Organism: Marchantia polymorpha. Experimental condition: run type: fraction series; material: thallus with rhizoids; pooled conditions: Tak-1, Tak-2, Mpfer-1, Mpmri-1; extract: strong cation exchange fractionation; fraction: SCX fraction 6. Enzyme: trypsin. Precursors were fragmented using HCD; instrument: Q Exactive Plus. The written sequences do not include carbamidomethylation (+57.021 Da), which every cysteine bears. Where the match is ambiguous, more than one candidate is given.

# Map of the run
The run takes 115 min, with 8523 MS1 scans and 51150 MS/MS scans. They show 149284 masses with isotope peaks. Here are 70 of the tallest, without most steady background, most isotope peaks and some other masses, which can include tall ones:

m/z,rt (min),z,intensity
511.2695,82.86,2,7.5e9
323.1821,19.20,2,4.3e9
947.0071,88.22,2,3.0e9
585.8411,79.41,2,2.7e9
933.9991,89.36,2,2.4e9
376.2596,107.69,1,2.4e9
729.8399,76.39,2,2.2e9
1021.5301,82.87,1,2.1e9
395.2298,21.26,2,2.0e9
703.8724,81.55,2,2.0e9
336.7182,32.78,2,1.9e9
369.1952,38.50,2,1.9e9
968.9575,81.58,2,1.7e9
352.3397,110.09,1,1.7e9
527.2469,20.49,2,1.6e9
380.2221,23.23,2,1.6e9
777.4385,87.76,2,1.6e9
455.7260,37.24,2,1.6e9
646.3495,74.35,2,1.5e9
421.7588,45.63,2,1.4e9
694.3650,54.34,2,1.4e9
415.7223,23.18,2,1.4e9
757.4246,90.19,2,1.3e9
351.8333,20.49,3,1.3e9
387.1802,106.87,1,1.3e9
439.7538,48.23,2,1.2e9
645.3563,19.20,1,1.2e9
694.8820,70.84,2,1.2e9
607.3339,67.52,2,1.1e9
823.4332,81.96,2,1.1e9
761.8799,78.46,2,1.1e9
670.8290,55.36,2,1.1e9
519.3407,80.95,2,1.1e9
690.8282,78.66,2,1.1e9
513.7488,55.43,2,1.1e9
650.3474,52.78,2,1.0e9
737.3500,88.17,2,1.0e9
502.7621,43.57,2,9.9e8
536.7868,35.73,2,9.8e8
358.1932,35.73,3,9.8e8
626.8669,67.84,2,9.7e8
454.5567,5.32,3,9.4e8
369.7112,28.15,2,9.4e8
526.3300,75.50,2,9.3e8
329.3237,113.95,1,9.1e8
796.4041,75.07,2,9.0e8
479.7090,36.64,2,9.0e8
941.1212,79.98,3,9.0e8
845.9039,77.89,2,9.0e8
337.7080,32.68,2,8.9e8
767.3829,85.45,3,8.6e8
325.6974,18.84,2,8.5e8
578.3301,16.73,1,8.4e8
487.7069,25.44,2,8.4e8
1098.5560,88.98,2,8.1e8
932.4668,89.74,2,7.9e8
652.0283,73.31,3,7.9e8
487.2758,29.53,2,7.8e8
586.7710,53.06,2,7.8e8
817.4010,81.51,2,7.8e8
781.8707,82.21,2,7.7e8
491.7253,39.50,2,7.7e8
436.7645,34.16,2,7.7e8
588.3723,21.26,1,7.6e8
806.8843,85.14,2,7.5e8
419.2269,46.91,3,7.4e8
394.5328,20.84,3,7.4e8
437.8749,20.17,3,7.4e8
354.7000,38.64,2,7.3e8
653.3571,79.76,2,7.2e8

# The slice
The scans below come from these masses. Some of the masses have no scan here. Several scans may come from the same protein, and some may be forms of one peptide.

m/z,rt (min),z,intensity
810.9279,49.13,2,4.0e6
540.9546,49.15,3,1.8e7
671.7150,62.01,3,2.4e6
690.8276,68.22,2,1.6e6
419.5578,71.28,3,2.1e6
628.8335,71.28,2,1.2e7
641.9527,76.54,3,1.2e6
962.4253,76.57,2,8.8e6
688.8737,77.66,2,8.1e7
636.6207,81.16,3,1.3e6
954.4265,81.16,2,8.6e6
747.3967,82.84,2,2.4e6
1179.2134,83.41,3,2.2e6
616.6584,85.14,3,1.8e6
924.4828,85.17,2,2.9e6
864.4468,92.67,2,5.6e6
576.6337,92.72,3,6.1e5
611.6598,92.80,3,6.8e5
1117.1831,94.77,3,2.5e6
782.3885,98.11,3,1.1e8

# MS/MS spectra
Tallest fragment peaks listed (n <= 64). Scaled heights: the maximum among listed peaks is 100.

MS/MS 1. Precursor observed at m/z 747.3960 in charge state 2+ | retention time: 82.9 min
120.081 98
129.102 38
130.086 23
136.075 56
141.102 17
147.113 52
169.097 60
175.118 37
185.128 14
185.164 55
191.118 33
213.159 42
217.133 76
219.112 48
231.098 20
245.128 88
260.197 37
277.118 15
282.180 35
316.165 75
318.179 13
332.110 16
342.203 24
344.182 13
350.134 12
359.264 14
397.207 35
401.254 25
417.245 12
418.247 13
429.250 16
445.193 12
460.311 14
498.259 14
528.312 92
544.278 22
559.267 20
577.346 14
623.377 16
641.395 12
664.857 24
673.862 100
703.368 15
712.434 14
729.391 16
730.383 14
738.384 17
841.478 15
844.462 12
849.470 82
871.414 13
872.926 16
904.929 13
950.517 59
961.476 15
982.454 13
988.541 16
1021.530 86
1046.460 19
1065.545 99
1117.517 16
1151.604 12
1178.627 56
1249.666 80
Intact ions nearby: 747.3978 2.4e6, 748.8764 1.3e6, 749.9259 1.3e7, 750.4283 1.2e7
Candidates, best first:
#1 FPALDTPEYTVLK (99%)
Peak labels: imm F = 120.08, y1-H2O+ = 129.10, y1-NH3+ = 130.09, imm Y = 136.08, internal PA-CO = 141.10, y1+ = 147.11, internal PA = 169.10, internal AL = 185.13, internal VL-CO = 185.16, internal VL = 213.16, a2+ = 217.13, b2+ = 245.13, y2+ = 260.20, internal PAL = 282.18, b3+ = 316.17, y3+ = 359.26, internal PALD = 397.21, a4+ = 401.25, b4+ = 429.25, y4+ = 460.31, b5+ = 544.28, y5+ = 623.38, y12-H2O++ = 664.86, y12++ = 673.86, internal PEYTVL = 703.37, parent-H2O++ = 738.38, y7+ = 849.47, b8+ = 871.41, y8+ = 950.52, y9+ = 1065.55, b10-H2O+ = 1117.52, y10+ = 1178.63, y11+ = 1249.67

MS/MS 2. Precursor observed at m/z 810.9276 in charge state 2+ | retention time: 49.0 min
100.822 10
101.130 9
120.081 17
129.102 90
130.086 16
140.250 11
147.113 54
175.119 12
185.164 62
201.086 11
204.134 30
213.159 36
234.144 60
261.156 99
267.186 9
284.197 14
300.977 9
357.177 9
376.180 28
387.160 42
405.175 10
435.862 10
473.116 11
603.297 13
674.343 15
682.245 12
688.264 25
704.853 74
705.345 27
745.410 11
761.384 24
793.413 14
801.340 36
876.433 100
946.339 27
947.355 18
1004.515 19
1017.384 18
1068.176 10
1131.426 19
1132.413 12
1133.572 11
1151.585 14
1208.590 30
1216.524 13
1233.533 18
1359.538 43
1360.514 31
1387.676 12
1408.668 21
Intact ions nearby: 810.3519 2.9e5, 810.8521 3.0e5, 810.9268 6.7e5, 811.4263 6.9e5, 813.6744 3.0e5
Candidates, best first:
#1 VIAEGFKPEETSVSK (99%)
Peak labels: imm F = 120.08, y1-H2O+ = 129.10, y1-NH3+ = 130.09, y1+ = 147.11, a2+ = 185.16, internal AE = 201.09, b2+ = 213.16, y2+ = 234.14, b3+ = 284.20, internal AEGF = 405.18, y13++ = 704.85, b7+ = 745.41, y14++ = 761.38, y8+ = 876.43, y9+ = 1004.52, y10-H2O+ = 1133.57, y10+ = 1151.59, y13+ = 1408.67

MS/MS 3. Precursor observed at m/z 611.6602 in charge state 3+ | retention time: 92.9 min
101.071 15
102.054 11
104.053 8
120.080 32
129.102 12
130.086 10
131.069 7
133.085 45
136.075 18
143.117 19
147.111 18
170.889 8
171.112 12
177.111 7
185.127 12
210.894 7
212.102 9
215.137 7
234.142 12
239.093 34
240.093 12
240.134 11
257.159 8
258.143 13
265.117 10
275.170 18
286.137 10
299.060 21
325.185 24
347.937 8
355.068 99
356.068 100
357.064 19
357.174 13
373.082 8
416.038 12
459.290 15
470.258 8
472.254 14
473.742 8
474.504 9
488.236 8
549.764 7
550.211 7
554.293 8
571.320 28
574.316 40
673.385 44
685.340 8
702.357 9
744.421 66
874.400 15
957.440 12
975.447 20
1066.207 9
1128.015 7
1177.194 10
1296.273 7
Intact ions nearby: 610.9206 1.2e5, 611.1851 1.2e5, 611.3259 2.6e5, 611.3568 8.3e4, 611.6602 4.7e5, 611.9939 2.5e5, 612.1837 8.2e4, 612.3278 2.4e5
Candidates, best first:
#1 NPIFVMGDTLAVDALQK at M+1 (99%)
Peak labels: imm Q = 101.07, imm M = 104.05, imm F = 120.08, y1-H2O+ = 129.10, y1-NH3+ = 130.09, y1+ = 147.11, b2+ = 212.10, y2-H2O+ = 257.16, y2-NH3+ = 258.14, y2+ = 275.17, internal AVD = 286.14, b3+ = 325.19, internal AVDA = 357.17, y4+ = 459.29, b4+ = 472.25, b5-NH3+ = 554.29, b5+ = 571.32, y5+ = 574.32, y6+ = 673.39, b6-NH3+ = 685.34, b6+ = 702.36, y7+ = 744.42, b8+ = 874.40, b9-H2O+ = 957.44, b9+ = 975.45

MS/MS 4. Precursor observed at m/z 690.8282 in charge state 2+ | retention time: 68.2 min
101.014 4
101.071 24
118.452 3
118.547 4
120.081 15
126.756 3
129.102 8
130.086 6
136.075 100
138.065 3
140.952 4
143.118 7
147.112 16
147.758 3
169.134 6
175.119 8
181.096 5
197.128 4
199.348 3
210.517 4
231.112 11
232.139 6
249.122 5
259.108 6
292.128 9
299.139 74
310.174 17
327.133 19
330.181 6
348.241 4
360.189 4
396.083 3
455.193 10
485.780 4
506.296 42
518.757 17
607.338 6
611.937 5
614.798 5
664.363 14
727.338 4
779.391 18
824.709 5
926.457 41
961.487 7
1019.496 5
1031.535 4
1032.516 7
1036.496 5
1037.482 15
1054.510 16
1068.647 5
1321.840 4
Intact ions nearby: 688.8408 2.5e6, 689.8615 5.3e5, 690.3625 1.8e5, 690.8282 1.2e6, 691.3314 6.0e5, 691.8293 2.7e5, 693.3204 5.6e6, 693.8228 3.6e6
Candidates, best first:
#1 YYQFDGTPVYK (99%)
Peak labels: imm Q = 101.07, imm F = 120.08, y1-H2O+ = 129.10, y1-NH3+ = 130.09, imm Y = 136.08, y1+ = 147.11, internal PV-CO = 169.13, internal PV = 197.13, internal YQ = 292.13, a2+ = 299.14, y2+ = 310.17, b2+ = 327.13, internal PVY = 360.19, b3+ = 455.19, y4+ = 506.30, y9-H2O++ = 518.76, y5+ = 607.34, y6+ = 664.36, y7+ = 779.39, y8+ = 926.46, y9-H2O+ = 1036.50, y9-NH3+ = 1037.48, y9+ = 1054.51

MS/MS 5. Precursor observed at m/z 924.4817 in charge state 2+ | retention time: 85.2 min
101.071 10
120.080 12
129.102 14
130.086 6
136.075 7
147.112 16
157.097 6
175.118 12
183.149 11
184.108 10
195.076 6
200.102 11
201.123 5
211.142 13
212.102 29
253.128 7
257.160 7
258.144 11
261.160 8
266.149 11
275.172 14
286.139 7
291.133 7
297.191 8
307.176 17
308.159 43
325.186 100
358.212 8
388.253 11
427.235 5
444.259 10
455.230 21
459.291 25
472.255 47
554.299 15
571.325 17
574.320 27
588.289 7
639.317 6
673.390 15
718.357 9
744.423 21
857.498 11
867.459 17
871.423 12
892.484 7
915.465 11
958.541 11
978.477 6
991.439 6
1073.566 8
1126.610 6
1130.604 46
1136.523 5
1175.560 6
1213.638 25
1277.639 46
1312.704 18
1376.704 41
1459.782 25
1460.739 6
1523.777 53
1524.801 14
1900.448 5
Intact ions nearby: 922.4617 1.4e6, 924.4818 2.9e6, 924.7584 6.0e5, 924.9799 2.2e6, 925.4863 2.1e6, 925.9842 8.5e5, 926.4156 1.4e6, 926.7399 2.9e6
Candidates, best first:
#1 NPIFVM(ox)GDTLAVDALQK (99%)
Peak labels: imm Q = 101.07, imm F = 120.08, y1-H2O+ = 129.10, y1-NH3+ = 130.09, y1+ = 147.11, internal PI-CO = 183.15, a2+ = 184.11, b2-NH3+ = 195.08, internal PI = 211.14, b2+ = 212.10, y2-H2O+ = 257.16, y2-NH3+ = 258.14, internal IF = 261.16, y2+ = 275.17, internal AVD = 286.14, a3+ = 297.19, b3-H2O+ = 307.18, b3-NH3+ = 308.16, b3+ = 325.19, internal PIF = 358.21, y3+ = 388.25, a4+ = 444.26, b4-NH3+ = 455.23, y4+ = 459.29, b4+ = 472.26, b5-NH3+ = 554.30, b5+ = 571.33, y5+ = 574.32, y12++ = 639.32, y6+ = 673.39, b6+ = 718.36, y7+ = 744.42, y8+ = 857.50, y16++ = 867.46, parent-CH4SO++ = 892.48, parent-H2O++ = 915.47, y9+ = 958.54, b9+ = 991.44, y10+ = 1073.57, y11+ = 1130.60, b11+ = 1175.56, y12-CH4SO+ = 1213.64, y12+ = 1277.64, y13-CH4SO+ = 1312.70, y13+ = 1376.70, y14-CH4SO+ = 1459.78, y14+ = 1523.78

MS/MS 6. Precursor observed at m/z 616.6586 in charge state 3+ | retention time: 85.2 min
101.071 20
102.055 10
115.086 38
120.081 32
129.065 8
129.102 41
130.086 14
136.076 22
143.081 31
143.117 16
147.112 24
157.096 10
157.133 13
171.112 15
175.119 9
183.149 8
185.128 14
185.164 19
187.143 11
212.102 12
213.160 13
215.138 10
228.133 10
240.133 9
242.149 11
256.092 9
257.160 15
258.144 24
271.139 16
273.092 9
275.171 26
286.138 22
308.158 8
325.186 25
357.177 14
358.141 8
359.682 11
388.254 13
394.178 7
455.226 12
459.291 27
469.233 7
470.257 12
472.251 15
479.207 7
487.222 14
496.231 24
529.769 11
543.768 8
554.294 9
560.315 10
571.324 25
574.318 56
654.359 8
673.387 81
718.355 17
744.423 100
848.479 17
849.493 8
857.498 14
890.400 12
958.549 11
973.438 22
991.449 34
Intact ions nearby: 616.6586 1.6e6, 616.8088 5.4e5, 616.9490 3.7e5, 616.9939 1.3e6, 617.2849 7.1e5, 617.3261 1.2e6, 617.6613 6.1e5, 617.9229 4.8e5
The same neutral mass as scan 5, in a different charge state and at about the same time. Recurring here: that scan's y2+, y3+, y4+, y5+, y6+, y7+, y8+ and y9+.
Candidates, best first:
#1 NPIFVM(ox)GDTLAVDALQK (99%)
Peak labels: imm Q = 101.07, imm F = 120.08, y1-H2O+ = 129.10, y1-NH3+ = 130.09, internal AV-CO = 143.12, y1+ = 147.11, internal LA-CO = 157.13, internal AV = 171.11, internal LA = 185.13, internal TL-CO = 187.14, b2+ = 212.10, internal TL = 215.14, internal LQ = 242.15, y2-H2O+ = 257.16, y2-NH3+ = 258.14, y2+ = 275.17, internal AVD = 286.14, b3-NH3+ = 308.16, b3+ = 325.19, internal AVDA = 357.18, y3+ = 388.25, internal FVM(ox) = 394.18, b4-NH3+ = 455.23, y4+ = 459.29, b4+ = 472.25, b5-NH3+ = 554.29, b5+ = 571.32, y5+ = 574.32, b6-CH4SO+ = 654.36, y6+ = 673.39, b6+ = 718.36, y7+ = 744.42, y8+ = 857.50, b8+ = 890.40, y9+ = 958.55, b9-H2O+ = 973.44, b9+ = 991.45

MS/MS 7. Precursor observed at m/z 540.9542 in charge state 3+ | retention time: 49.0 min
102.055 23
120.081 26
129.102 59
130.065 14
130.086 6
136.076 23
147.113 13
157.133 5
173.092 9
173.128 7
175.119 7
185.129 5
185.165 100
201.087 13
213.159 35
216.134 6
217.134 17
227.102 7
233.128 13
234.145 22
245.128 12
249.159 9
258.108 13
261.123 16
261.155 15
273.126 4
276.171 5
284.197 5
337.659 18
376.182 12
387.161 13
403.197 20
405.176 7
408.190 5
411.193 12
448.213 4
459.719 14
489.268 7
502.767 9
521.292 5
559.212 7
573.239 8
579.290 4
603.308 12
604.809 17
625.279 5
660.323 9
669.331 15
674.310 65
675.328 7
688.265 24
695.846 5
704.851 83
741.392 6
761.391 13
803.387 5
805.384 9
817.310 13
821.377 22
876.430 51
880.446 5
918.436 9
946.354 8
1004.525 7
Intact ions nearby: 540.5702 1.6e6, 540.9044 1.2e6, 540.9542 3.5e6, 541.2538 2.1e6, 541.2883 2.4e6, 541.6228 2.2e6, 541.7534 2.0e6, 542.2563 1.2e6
The same neutral mass as scan 2, at another charge and at about the same time. Recurring here: scan 2's b2+, b3+, y1+, y2+, y8+, y9+, y13++ and y14++.
Candidates, best first:
#1 VIAEGFKPEETSVSK (99%)
Peak labels: imm E = 102.06, imm F = 120.08, y1-H2O+ = 129.10, y1-NH3+ = 130.09, y1+ = 147.11, internal IA-CO = 157.13, internal AE-CO = 173.09, internal IA = 185.13, a2+ = 185.17, internal AE = 201.09, b2+ = 213.16, y2-H2O+ = 216.13, internal PE = 227.10, y2+ = 234.15, internal AEG = 258.11, internal FK = 276.17, b3+ = 284.20, internal AEGF = 405.18, y9++ = 502.77, y5+ = 521.29, y11++ = 604.81, y12-H2O++ = 660.32, y12++ = 669.33, y13-H2O++ = 695.85, y13++ = 704.85, y14++ = 761.39, y8+ = 876.43, y9+ = 1004.53
Likely also present: YPFPEEGSR, 2+, precursor 541.25. Ions: y1+ = 175.12, b2+ = 261.12, b3+ = 408.19, y4+ = 448.21, y6+ = 674.31, y7+ = 821.38, y8+ = 918.44

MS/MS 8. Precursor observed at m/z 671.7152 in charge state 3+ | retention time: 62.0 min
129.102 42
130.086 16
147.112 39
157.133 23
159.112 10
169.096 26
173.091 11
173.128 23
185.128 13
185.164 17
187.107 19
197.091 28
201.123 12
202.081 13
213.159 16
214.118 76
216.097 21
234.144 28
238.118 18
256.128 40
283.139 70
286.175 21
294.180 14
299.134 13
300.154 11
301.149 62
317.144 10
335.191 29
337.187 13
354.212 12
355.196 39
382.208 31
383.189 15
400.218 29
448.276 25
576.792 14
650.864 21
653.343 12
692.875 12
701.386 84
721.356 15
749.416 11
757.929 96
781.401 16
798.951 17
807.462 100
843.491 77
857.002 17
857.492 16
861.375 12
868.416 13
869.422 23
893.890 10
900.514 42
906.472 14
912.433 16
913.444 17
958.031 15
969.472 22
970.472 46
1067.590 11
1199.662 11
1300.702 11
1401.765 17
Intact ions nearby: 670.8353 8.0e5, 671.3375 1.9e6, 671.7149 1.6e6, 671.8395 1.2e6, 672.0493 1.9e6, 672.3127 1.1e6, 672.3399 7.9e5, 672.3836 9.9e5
Candidates, best first:
#1 VNSVVITTNNKPQGILTSK (99%)
Peak labels: y1-H2O+ = 129.10, y1-NH3+ = 130.09, y1+ = 147.11, internal SV-CO = 159.11, internal SV-H2O = 169.10, internal VI-CO = 185.16, internal SV = 187.11, b2-NH3+ = 197.09, internal NS = 202.08, internal VI = 213.16, b2+ = 214.12, internal TN = 216.10, y2+ = 234.14, b3-H2O+ = 283.14, internal SVV = 286.18, internal TTN-H2O = 299.13, b3+ = 301.15, internal TTN = 317.14, y3+ = 335.19, internal KPQ = 354.21, b4-H2O+ = 382.21, b4-NH3+ = 383.19, b4+ = 400.22, y4+ = 448.28, y12++ = 650.86, y13-NH3++ = 692.88, y13++ = 701.39, y14-NH3++ = 749.42, y14++ = 757.93, y15-NH3++ = 798.95, y15++ = 807.46, y8+ = 843.49, y16++ = 857.00, y17++ = 900.51, y11+ = 1199.66, y13+ = 1401.77

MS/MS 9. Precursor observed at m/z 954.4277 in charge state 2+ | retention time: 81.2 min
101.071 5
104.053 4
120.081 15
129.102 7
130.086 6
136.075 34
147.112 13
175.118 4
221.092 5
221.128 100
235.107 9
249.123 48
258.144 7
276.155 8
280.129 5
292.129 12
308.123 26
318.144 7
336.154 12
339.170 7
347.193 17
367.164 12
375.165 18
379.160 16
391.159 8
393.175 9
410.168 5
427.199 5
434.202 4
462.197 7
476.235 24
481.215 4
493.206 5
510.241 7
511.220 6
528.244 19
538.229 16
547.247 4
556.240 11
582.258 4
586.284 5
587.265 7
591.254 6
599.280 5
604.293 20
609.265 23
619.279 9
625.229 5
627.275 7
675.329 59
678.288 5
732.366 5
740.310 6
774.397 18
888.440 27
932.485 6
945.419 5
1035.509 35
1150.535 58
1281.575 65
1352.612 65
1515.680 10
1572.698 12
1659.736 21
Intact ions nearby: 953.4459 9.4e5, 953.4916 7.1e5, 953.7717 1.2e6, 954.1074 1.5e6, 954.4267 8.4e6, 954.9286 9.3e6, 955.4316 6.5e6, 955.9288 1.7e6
Candidates, best first:
#1 TFSGYAMDFNVAQEAEK (99%)
Peak labels: imm Q = 101.07, imm M = 104.05, imm F = 120.08, y1-H2O+ = 129.10, y1-NH3+ = 130.09, imm Y = 136.08, y1+ = 147.11, internal GY = 221.09, a2+ = 221.13, internal FS = 235.11, b2+ = 249.12, y2-H2O+ = 258.14, y2+ = 276.16, internal FSG = 292.13, internal SGY = 308.12, b3-H2O+ = 318.14, b3+ = 336.15, y3+ = 347.19, b4-H2O+ = 375.17, internal SGYA = 379.16, b4+ = 393.18, y4+ = 476.24, a5+ = 528.24, b5-H2O+ = 538.23, b5+ = 556.24, y5-H2O+ = 586.28, y5-NH3+ = 587.27, a6+ = 599.28, y5+ = 604.29, b6-H2O+ = 609.27, b6+ = 627.28, y6+ = 675.33, b7-H2O+ = 740.31, y7+ = 774.40, y8+ = 888.44, parent-H2O++ = 945.42, y9+ = 1035.51, y10+ = 1150.54, y11+ = 1281.58, y12+ = 1352.61, y13+ = 1515.68, y14+ = 1572.70, y15+ = 1659.74

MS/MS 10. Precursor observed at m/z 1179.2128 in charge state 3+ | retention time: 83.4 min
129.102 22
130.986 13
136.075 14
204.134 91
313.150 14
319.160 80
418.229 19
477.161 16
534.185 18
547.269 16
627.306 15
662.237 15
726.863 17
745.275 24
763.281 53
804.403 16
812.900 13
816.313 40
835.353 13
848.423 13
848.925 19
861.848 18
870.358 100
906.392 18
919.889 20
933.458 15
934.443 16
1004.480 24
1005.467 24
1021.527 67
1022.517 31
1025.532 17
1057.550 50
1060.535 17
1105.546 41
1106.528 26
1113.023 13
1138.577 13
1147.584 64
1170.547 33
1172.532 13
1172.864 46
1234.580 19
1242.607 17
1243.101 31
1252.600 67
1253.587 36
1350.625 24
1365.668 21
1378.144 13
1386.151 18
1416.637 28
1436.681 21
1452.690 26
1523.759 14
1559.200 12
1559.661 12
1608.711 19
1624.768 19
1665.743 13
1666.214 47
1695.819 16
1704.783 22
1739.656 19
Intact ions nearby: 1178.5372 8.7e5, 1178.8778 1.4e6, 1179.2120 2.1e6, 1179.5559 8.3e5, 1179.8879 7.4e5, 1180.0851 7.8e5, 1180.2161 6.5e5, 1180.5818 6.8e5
Candidates, best first: no peptide assigned

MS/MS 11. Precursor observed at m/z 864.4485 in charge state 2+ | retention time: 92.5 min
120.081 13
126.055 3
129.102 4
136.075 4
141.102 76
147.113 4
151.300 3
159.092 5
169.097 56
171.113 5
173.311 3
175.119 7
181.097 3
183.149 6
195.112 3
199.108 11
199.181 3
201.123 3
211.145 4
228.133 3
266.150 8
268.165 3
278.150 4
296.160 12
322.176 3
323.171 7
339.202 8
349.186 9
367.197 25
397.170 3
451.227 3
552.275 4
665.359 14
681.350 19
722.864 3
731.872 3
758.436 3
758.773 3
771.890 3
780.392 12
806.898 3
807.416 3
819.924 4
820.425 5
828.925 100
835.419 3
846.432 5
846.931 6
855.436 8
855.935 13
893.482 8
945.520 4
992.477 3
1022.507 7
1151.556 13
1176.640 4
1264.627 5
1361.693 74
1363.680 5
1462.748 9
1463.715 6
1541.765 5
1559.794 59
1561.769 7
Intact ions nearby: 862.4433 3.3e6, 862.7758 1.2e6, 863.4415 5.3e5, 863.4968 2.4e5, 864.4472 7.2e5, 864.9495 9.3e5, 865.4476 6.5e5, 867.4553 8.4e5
Candidates, best first:
#1 APPTPLEELDLTFER (99%)
Peak labels: imm F = 120.08, a2+ = 141.10, b2+ = 169.10, internal PT-CO = 171.11, y1+ = 175.12, internal PT-H2O = 181.10, internal PL-CO = 183.15, internal PP = 195.11, internal PT = 199.11, internal PL = 211.15, b3+ = 266.15, internal PPT-H2O = 278.15, internal PPT = 296.16, a4+ = 339.20, b4-H2O+ = 349.19, b4+ = 367.20, y3+ = 451.23, y4+ = 552.28, y5+ = 665.36, y11++ = 681.35, y12-H2O++ = 722.86, y12++ = 731.87, y13-NH3++ = 771.89, y6+ = 780.39, y14-H2O++ = 819.92, y14-H2O++ isotope = 820.43, y14++ = 828.93, b8+ = 835.42, parent-H2O++ = 855.44, parent-NH3++ = 855.94, y8+ = 1022.51, y9+ = 1151.56, y11+ = 1361.69, y12+ = 1462.75, y13+ = 1559.79

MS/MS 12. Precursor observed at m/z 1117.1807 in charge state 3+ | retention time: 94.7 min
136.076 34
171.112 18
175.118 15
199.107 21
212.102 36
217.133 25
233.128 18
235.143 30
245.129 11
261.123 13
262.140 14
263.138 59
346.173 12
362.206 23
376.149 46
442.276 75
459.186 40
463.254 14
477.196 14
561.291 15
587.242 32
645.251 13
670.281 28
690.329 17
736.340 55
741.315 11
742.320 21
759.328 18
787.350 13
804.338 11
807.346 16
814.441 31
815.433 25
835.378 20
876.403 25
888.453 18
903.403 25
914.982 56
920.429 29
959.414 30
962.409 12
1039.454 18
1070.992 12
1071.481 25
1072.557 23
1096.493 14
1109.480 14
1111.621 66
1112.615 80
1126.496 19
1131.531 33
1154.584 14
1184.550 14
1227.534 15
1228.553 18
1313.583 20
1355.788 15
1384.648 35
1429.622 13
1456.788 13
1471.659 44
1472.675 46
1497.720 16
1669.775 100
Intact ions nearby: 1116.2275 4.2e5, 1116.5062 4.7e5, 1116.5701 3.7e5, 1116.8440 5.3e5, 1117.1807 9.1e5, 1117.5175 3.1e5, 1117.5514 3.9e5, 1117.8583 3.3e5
Candidates, best first:
#1 VYVTNDDLPNPYDTAPTPFTSYWEAEVDK at M+2 (98%)
Peak labels: imm Y = 136.08, a2+ = 235.14, b2-H2O+ = 245.13, y2+ = 262.14, b2+ = 263.14, internal TPF = 346.17, b3+ = 362.21, internal PYD = 376.15, b4+ = 463.25, internal PYDT = 477.20, y5+ = 561.29, internal PNPYD = 587.24, y6+ = 690.33, y12++ = 736.34, b7+ = 807.35, y14++ = 835.38, y7+ = 876.40, b8-NH3+ = 903.40, b8+ = 920.43, y8+ = 1039.45, y9-NH3+ = 1109.48, y9+ = 1126.50, b10+ = 1131.53, y10+ = 1227.53, y12+ = 1471.66, y12+ isotope = 1472.68, y14+ = 1669.78

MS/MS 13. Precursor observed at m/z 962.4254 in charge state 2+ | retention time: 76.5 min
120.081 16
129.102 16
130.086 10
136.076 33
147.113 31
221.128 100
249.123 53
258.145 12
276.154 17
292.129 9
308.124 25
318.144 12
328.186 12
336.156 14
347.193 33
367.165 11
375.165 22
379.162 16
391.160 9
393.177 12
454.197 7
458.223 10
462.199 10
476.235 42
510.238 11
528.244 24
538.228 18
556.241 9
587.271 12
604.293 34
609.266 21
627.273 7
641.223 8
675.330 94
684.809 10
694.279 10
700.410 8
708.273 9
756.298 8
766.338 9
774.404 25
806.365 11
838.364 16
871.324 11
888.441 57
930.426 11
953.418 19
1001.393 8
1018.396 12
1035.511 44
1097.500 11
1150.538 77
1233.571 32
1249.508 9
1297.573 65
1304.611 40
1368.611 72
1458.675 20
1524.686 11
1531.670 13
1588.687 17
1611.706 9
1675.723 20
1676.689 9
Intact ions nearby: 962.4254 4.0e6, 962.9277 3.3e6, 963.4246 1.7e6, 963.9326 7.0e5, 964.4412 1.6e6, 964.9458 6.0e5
Against scan 9, this peptide measures about 16.00 Da heavier. The peaks in common include that scan's y3+, y4+, y5+, y6+, y7+, y8+, y9+ and y10+. Moved by the same mass: that scan's y11+ to 1297.57, y12+ to 1368.61, y13+ to 1531.67, y14+ to 1588.69, y15+ to 1675.72.
Candidates, best first:
#1 TFSGYAM(ox)DFNVAQEAEK (99%)
Peak labels: imm F = 120.08, y1-H2O+ = 129.10, y1-NH3+ = 130.09, imm Y = 136.08, y1+ = 147.11, a2+ = 221.13, b2+ = 249.12, y2-H2O+ = 258.15, y2+ = 276.15, internal FSG = 292.13, internal SGY = 308.12, b3-H2O+ = 318.14, b3+ = 336.16, y3+ = 347.19, b4-H2O+ = 375.17, internal SGYA = 379.16, b4+ = 393.18, y4-H2O+ = 458.22, y4+ = 476.24, a5+ = 528.24, b5-H2O+ = 538.23, b5+ = 556.24, y5-NH3+ = 587.27, y5+ = 604.29, b6-H2O+ = 609.27, b6+ = 627.27, y6+ = 675.33, y12++ = 684.81, b7-H2O+ = 756.30, y13++ = 766.34, y7+ = 774.40, y15-CH4SO++ = 806.37, y15++ = 838.36, b8-H2O+ = 871.32, y8+ = 888.44, parent-CH4SO++ = 930.43, parent-H2O++ = 953.42, b9-H2O+ = 1018.40, y9+ = 1035.51, y10+ = 1150.54, y11-CH4SO+ = 1233.57, b11+ = 1249.51, y11+ = 1297.57, y12-CH4SO+ = 1304.61, y12+ = 1368.61, y14-CH4SO+ = 1524.69, y13+ = 1531.67, y14+ = 1588.69, y15+ = 1675.72

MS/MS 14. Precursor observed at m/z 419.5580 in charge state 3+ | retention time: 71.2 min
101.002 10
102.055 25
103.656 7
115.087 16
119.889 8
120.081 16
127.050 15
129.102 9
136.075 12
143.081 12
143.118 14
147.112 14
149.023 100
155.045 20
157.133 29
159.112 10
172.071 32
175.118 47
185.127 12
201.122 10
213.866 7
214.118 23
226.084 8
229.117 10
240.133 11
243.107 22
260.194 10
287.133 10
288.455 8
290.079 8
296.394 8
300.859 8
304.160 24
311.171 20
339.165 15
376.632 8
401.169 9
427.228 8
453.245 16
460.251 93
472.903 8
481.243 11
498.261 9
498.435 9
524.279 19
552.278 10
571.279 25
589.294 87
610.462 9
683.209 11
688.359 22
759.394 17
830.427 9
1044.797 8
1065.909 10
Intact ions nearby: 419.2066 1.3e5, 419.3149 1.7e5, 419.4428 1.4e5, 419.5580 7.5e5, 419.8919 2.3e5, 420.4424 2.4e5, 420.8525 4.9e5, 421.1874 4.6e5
Candidates, best first:
#1 GNAIAAAVEGVER (99%)
Peak labels: imm E = 102.06, internal AA-CO = 115.09, internal AA = 143.08, b2-NH3+ = 155.05, internal AI-CO = 157.13, b2+ = 172.07, y1+ = 175.12, internal AI = 185.13, internal VE-CO = 201.12, internal AAA = 214.12, b3-NH3+ = 226.08, internal VE = 229.12, b3+ = 243.11, y2-NH3+ = 287.13, y2+ = 304.16, b4-NH3+ = 339.17, b5+ = 427.23, y4+ = 460.25, b6-NH3+ = 481.24, b6+ = 498.26, b7-NH3+ = 552.28, y5-H2O+ = 571.28, y5+ = 589.29, y6+ = 688.36, y7+ = 759.39, y8+ = 830.43

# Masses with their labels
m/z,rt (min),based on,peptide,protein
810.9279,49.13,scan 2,VIAEGFKPEETSVSK,CBS domain-containing protein (A0A176VTJ3)
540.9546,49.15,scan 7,VIAEGFKPEETSVSK,CBS domain-containing protein (A0A176VTJ3)
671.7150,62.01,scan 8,VNSVVITTNNKPQGILTSK,CBS domain-containing protein (A0A176VTJ3)
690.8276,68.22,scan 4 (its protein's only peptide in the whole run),YYQFDGTPVYK,Fatty acid desaturase domain-containing protein (A0A2R6WM20) (rests on one peptide)
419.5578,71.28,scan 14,GNAIAAAVEGVER,CBS domain-containing protein (A0A176VTJ3)
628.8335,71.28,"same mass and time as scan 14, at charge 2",GNAIAAAVEGVER,CBS domain-containing protein (A0A176VTJ3)
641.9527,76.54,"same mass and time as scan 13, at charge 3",TFSGYAM(ox)DFNVAQEAEK,SOUL heme-binding protein (A0AAF6BWC2)
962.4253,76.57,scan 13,TFSGYAM(ox)DFNVAQEAEK,SOUL heme-binding protein (A0AAF6BWC2)
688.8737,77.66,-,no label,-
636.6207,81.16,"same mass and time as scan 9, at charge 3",TFSGYAMDFNVAQEAEK,SOUL heme-binding protein (A0AAF6BWC2)
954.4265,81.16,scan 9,TFSGYAMDFNVAQEAEK,SOUL heme-binding protein (A0AAF6BWC2)
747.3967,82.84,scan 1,FPALDTPEYTVLK,SOUL heme-binding protein (A0AAF6BWC2)
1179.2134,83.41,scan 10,no label,-
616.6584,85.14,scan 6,NPIFVM(ox)GDTLAVDALQK,CBS domain-containing protein (A0A176VTJ3)
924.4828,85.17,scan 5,NPIFVM(ox)GDTLAVDALQK,CBS domain-containing protein (A0A176VTJ3)
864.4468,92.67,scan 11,APPTPLEELDLTFER,SOUL heme-binding protein (A0AAF6BWC2)
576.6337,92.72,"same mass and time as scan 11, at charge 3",APPTPLEELDLTFER,SOUL heme-binding protein (A0AAF6BWC2)
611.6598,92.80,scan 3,NPIFVMGDTLAVDALQK at M+1,CBS domain-containing protein (A0A176VTJ3)
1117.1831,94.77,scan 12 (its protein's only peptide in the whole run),VYVTNDDLPNPYDTAPTPFTSYWEAEVDK at M+2,Spherulation-specific family 4 (A0A176WPH7) (rests on one peptide)
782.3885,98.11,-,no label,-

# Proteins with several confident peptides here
- Scans 1, 9, 11 and 13: 3 peptides of SOUL heme-binding protein (Mp_7g05220, A0AAF6BWC2). These scans cover residues 29-41, 126-140 and 150-166 of its 224 residues.
- Scans 2, 3, 5, 6, 7, 8 and 14: 4 peptides of CBS domain-containing protein (AXG93_2079s1210, A0A176VTJ3). These scans cover residues 112-126, 131-147, 188-200 and 257-275 of its 575 residues.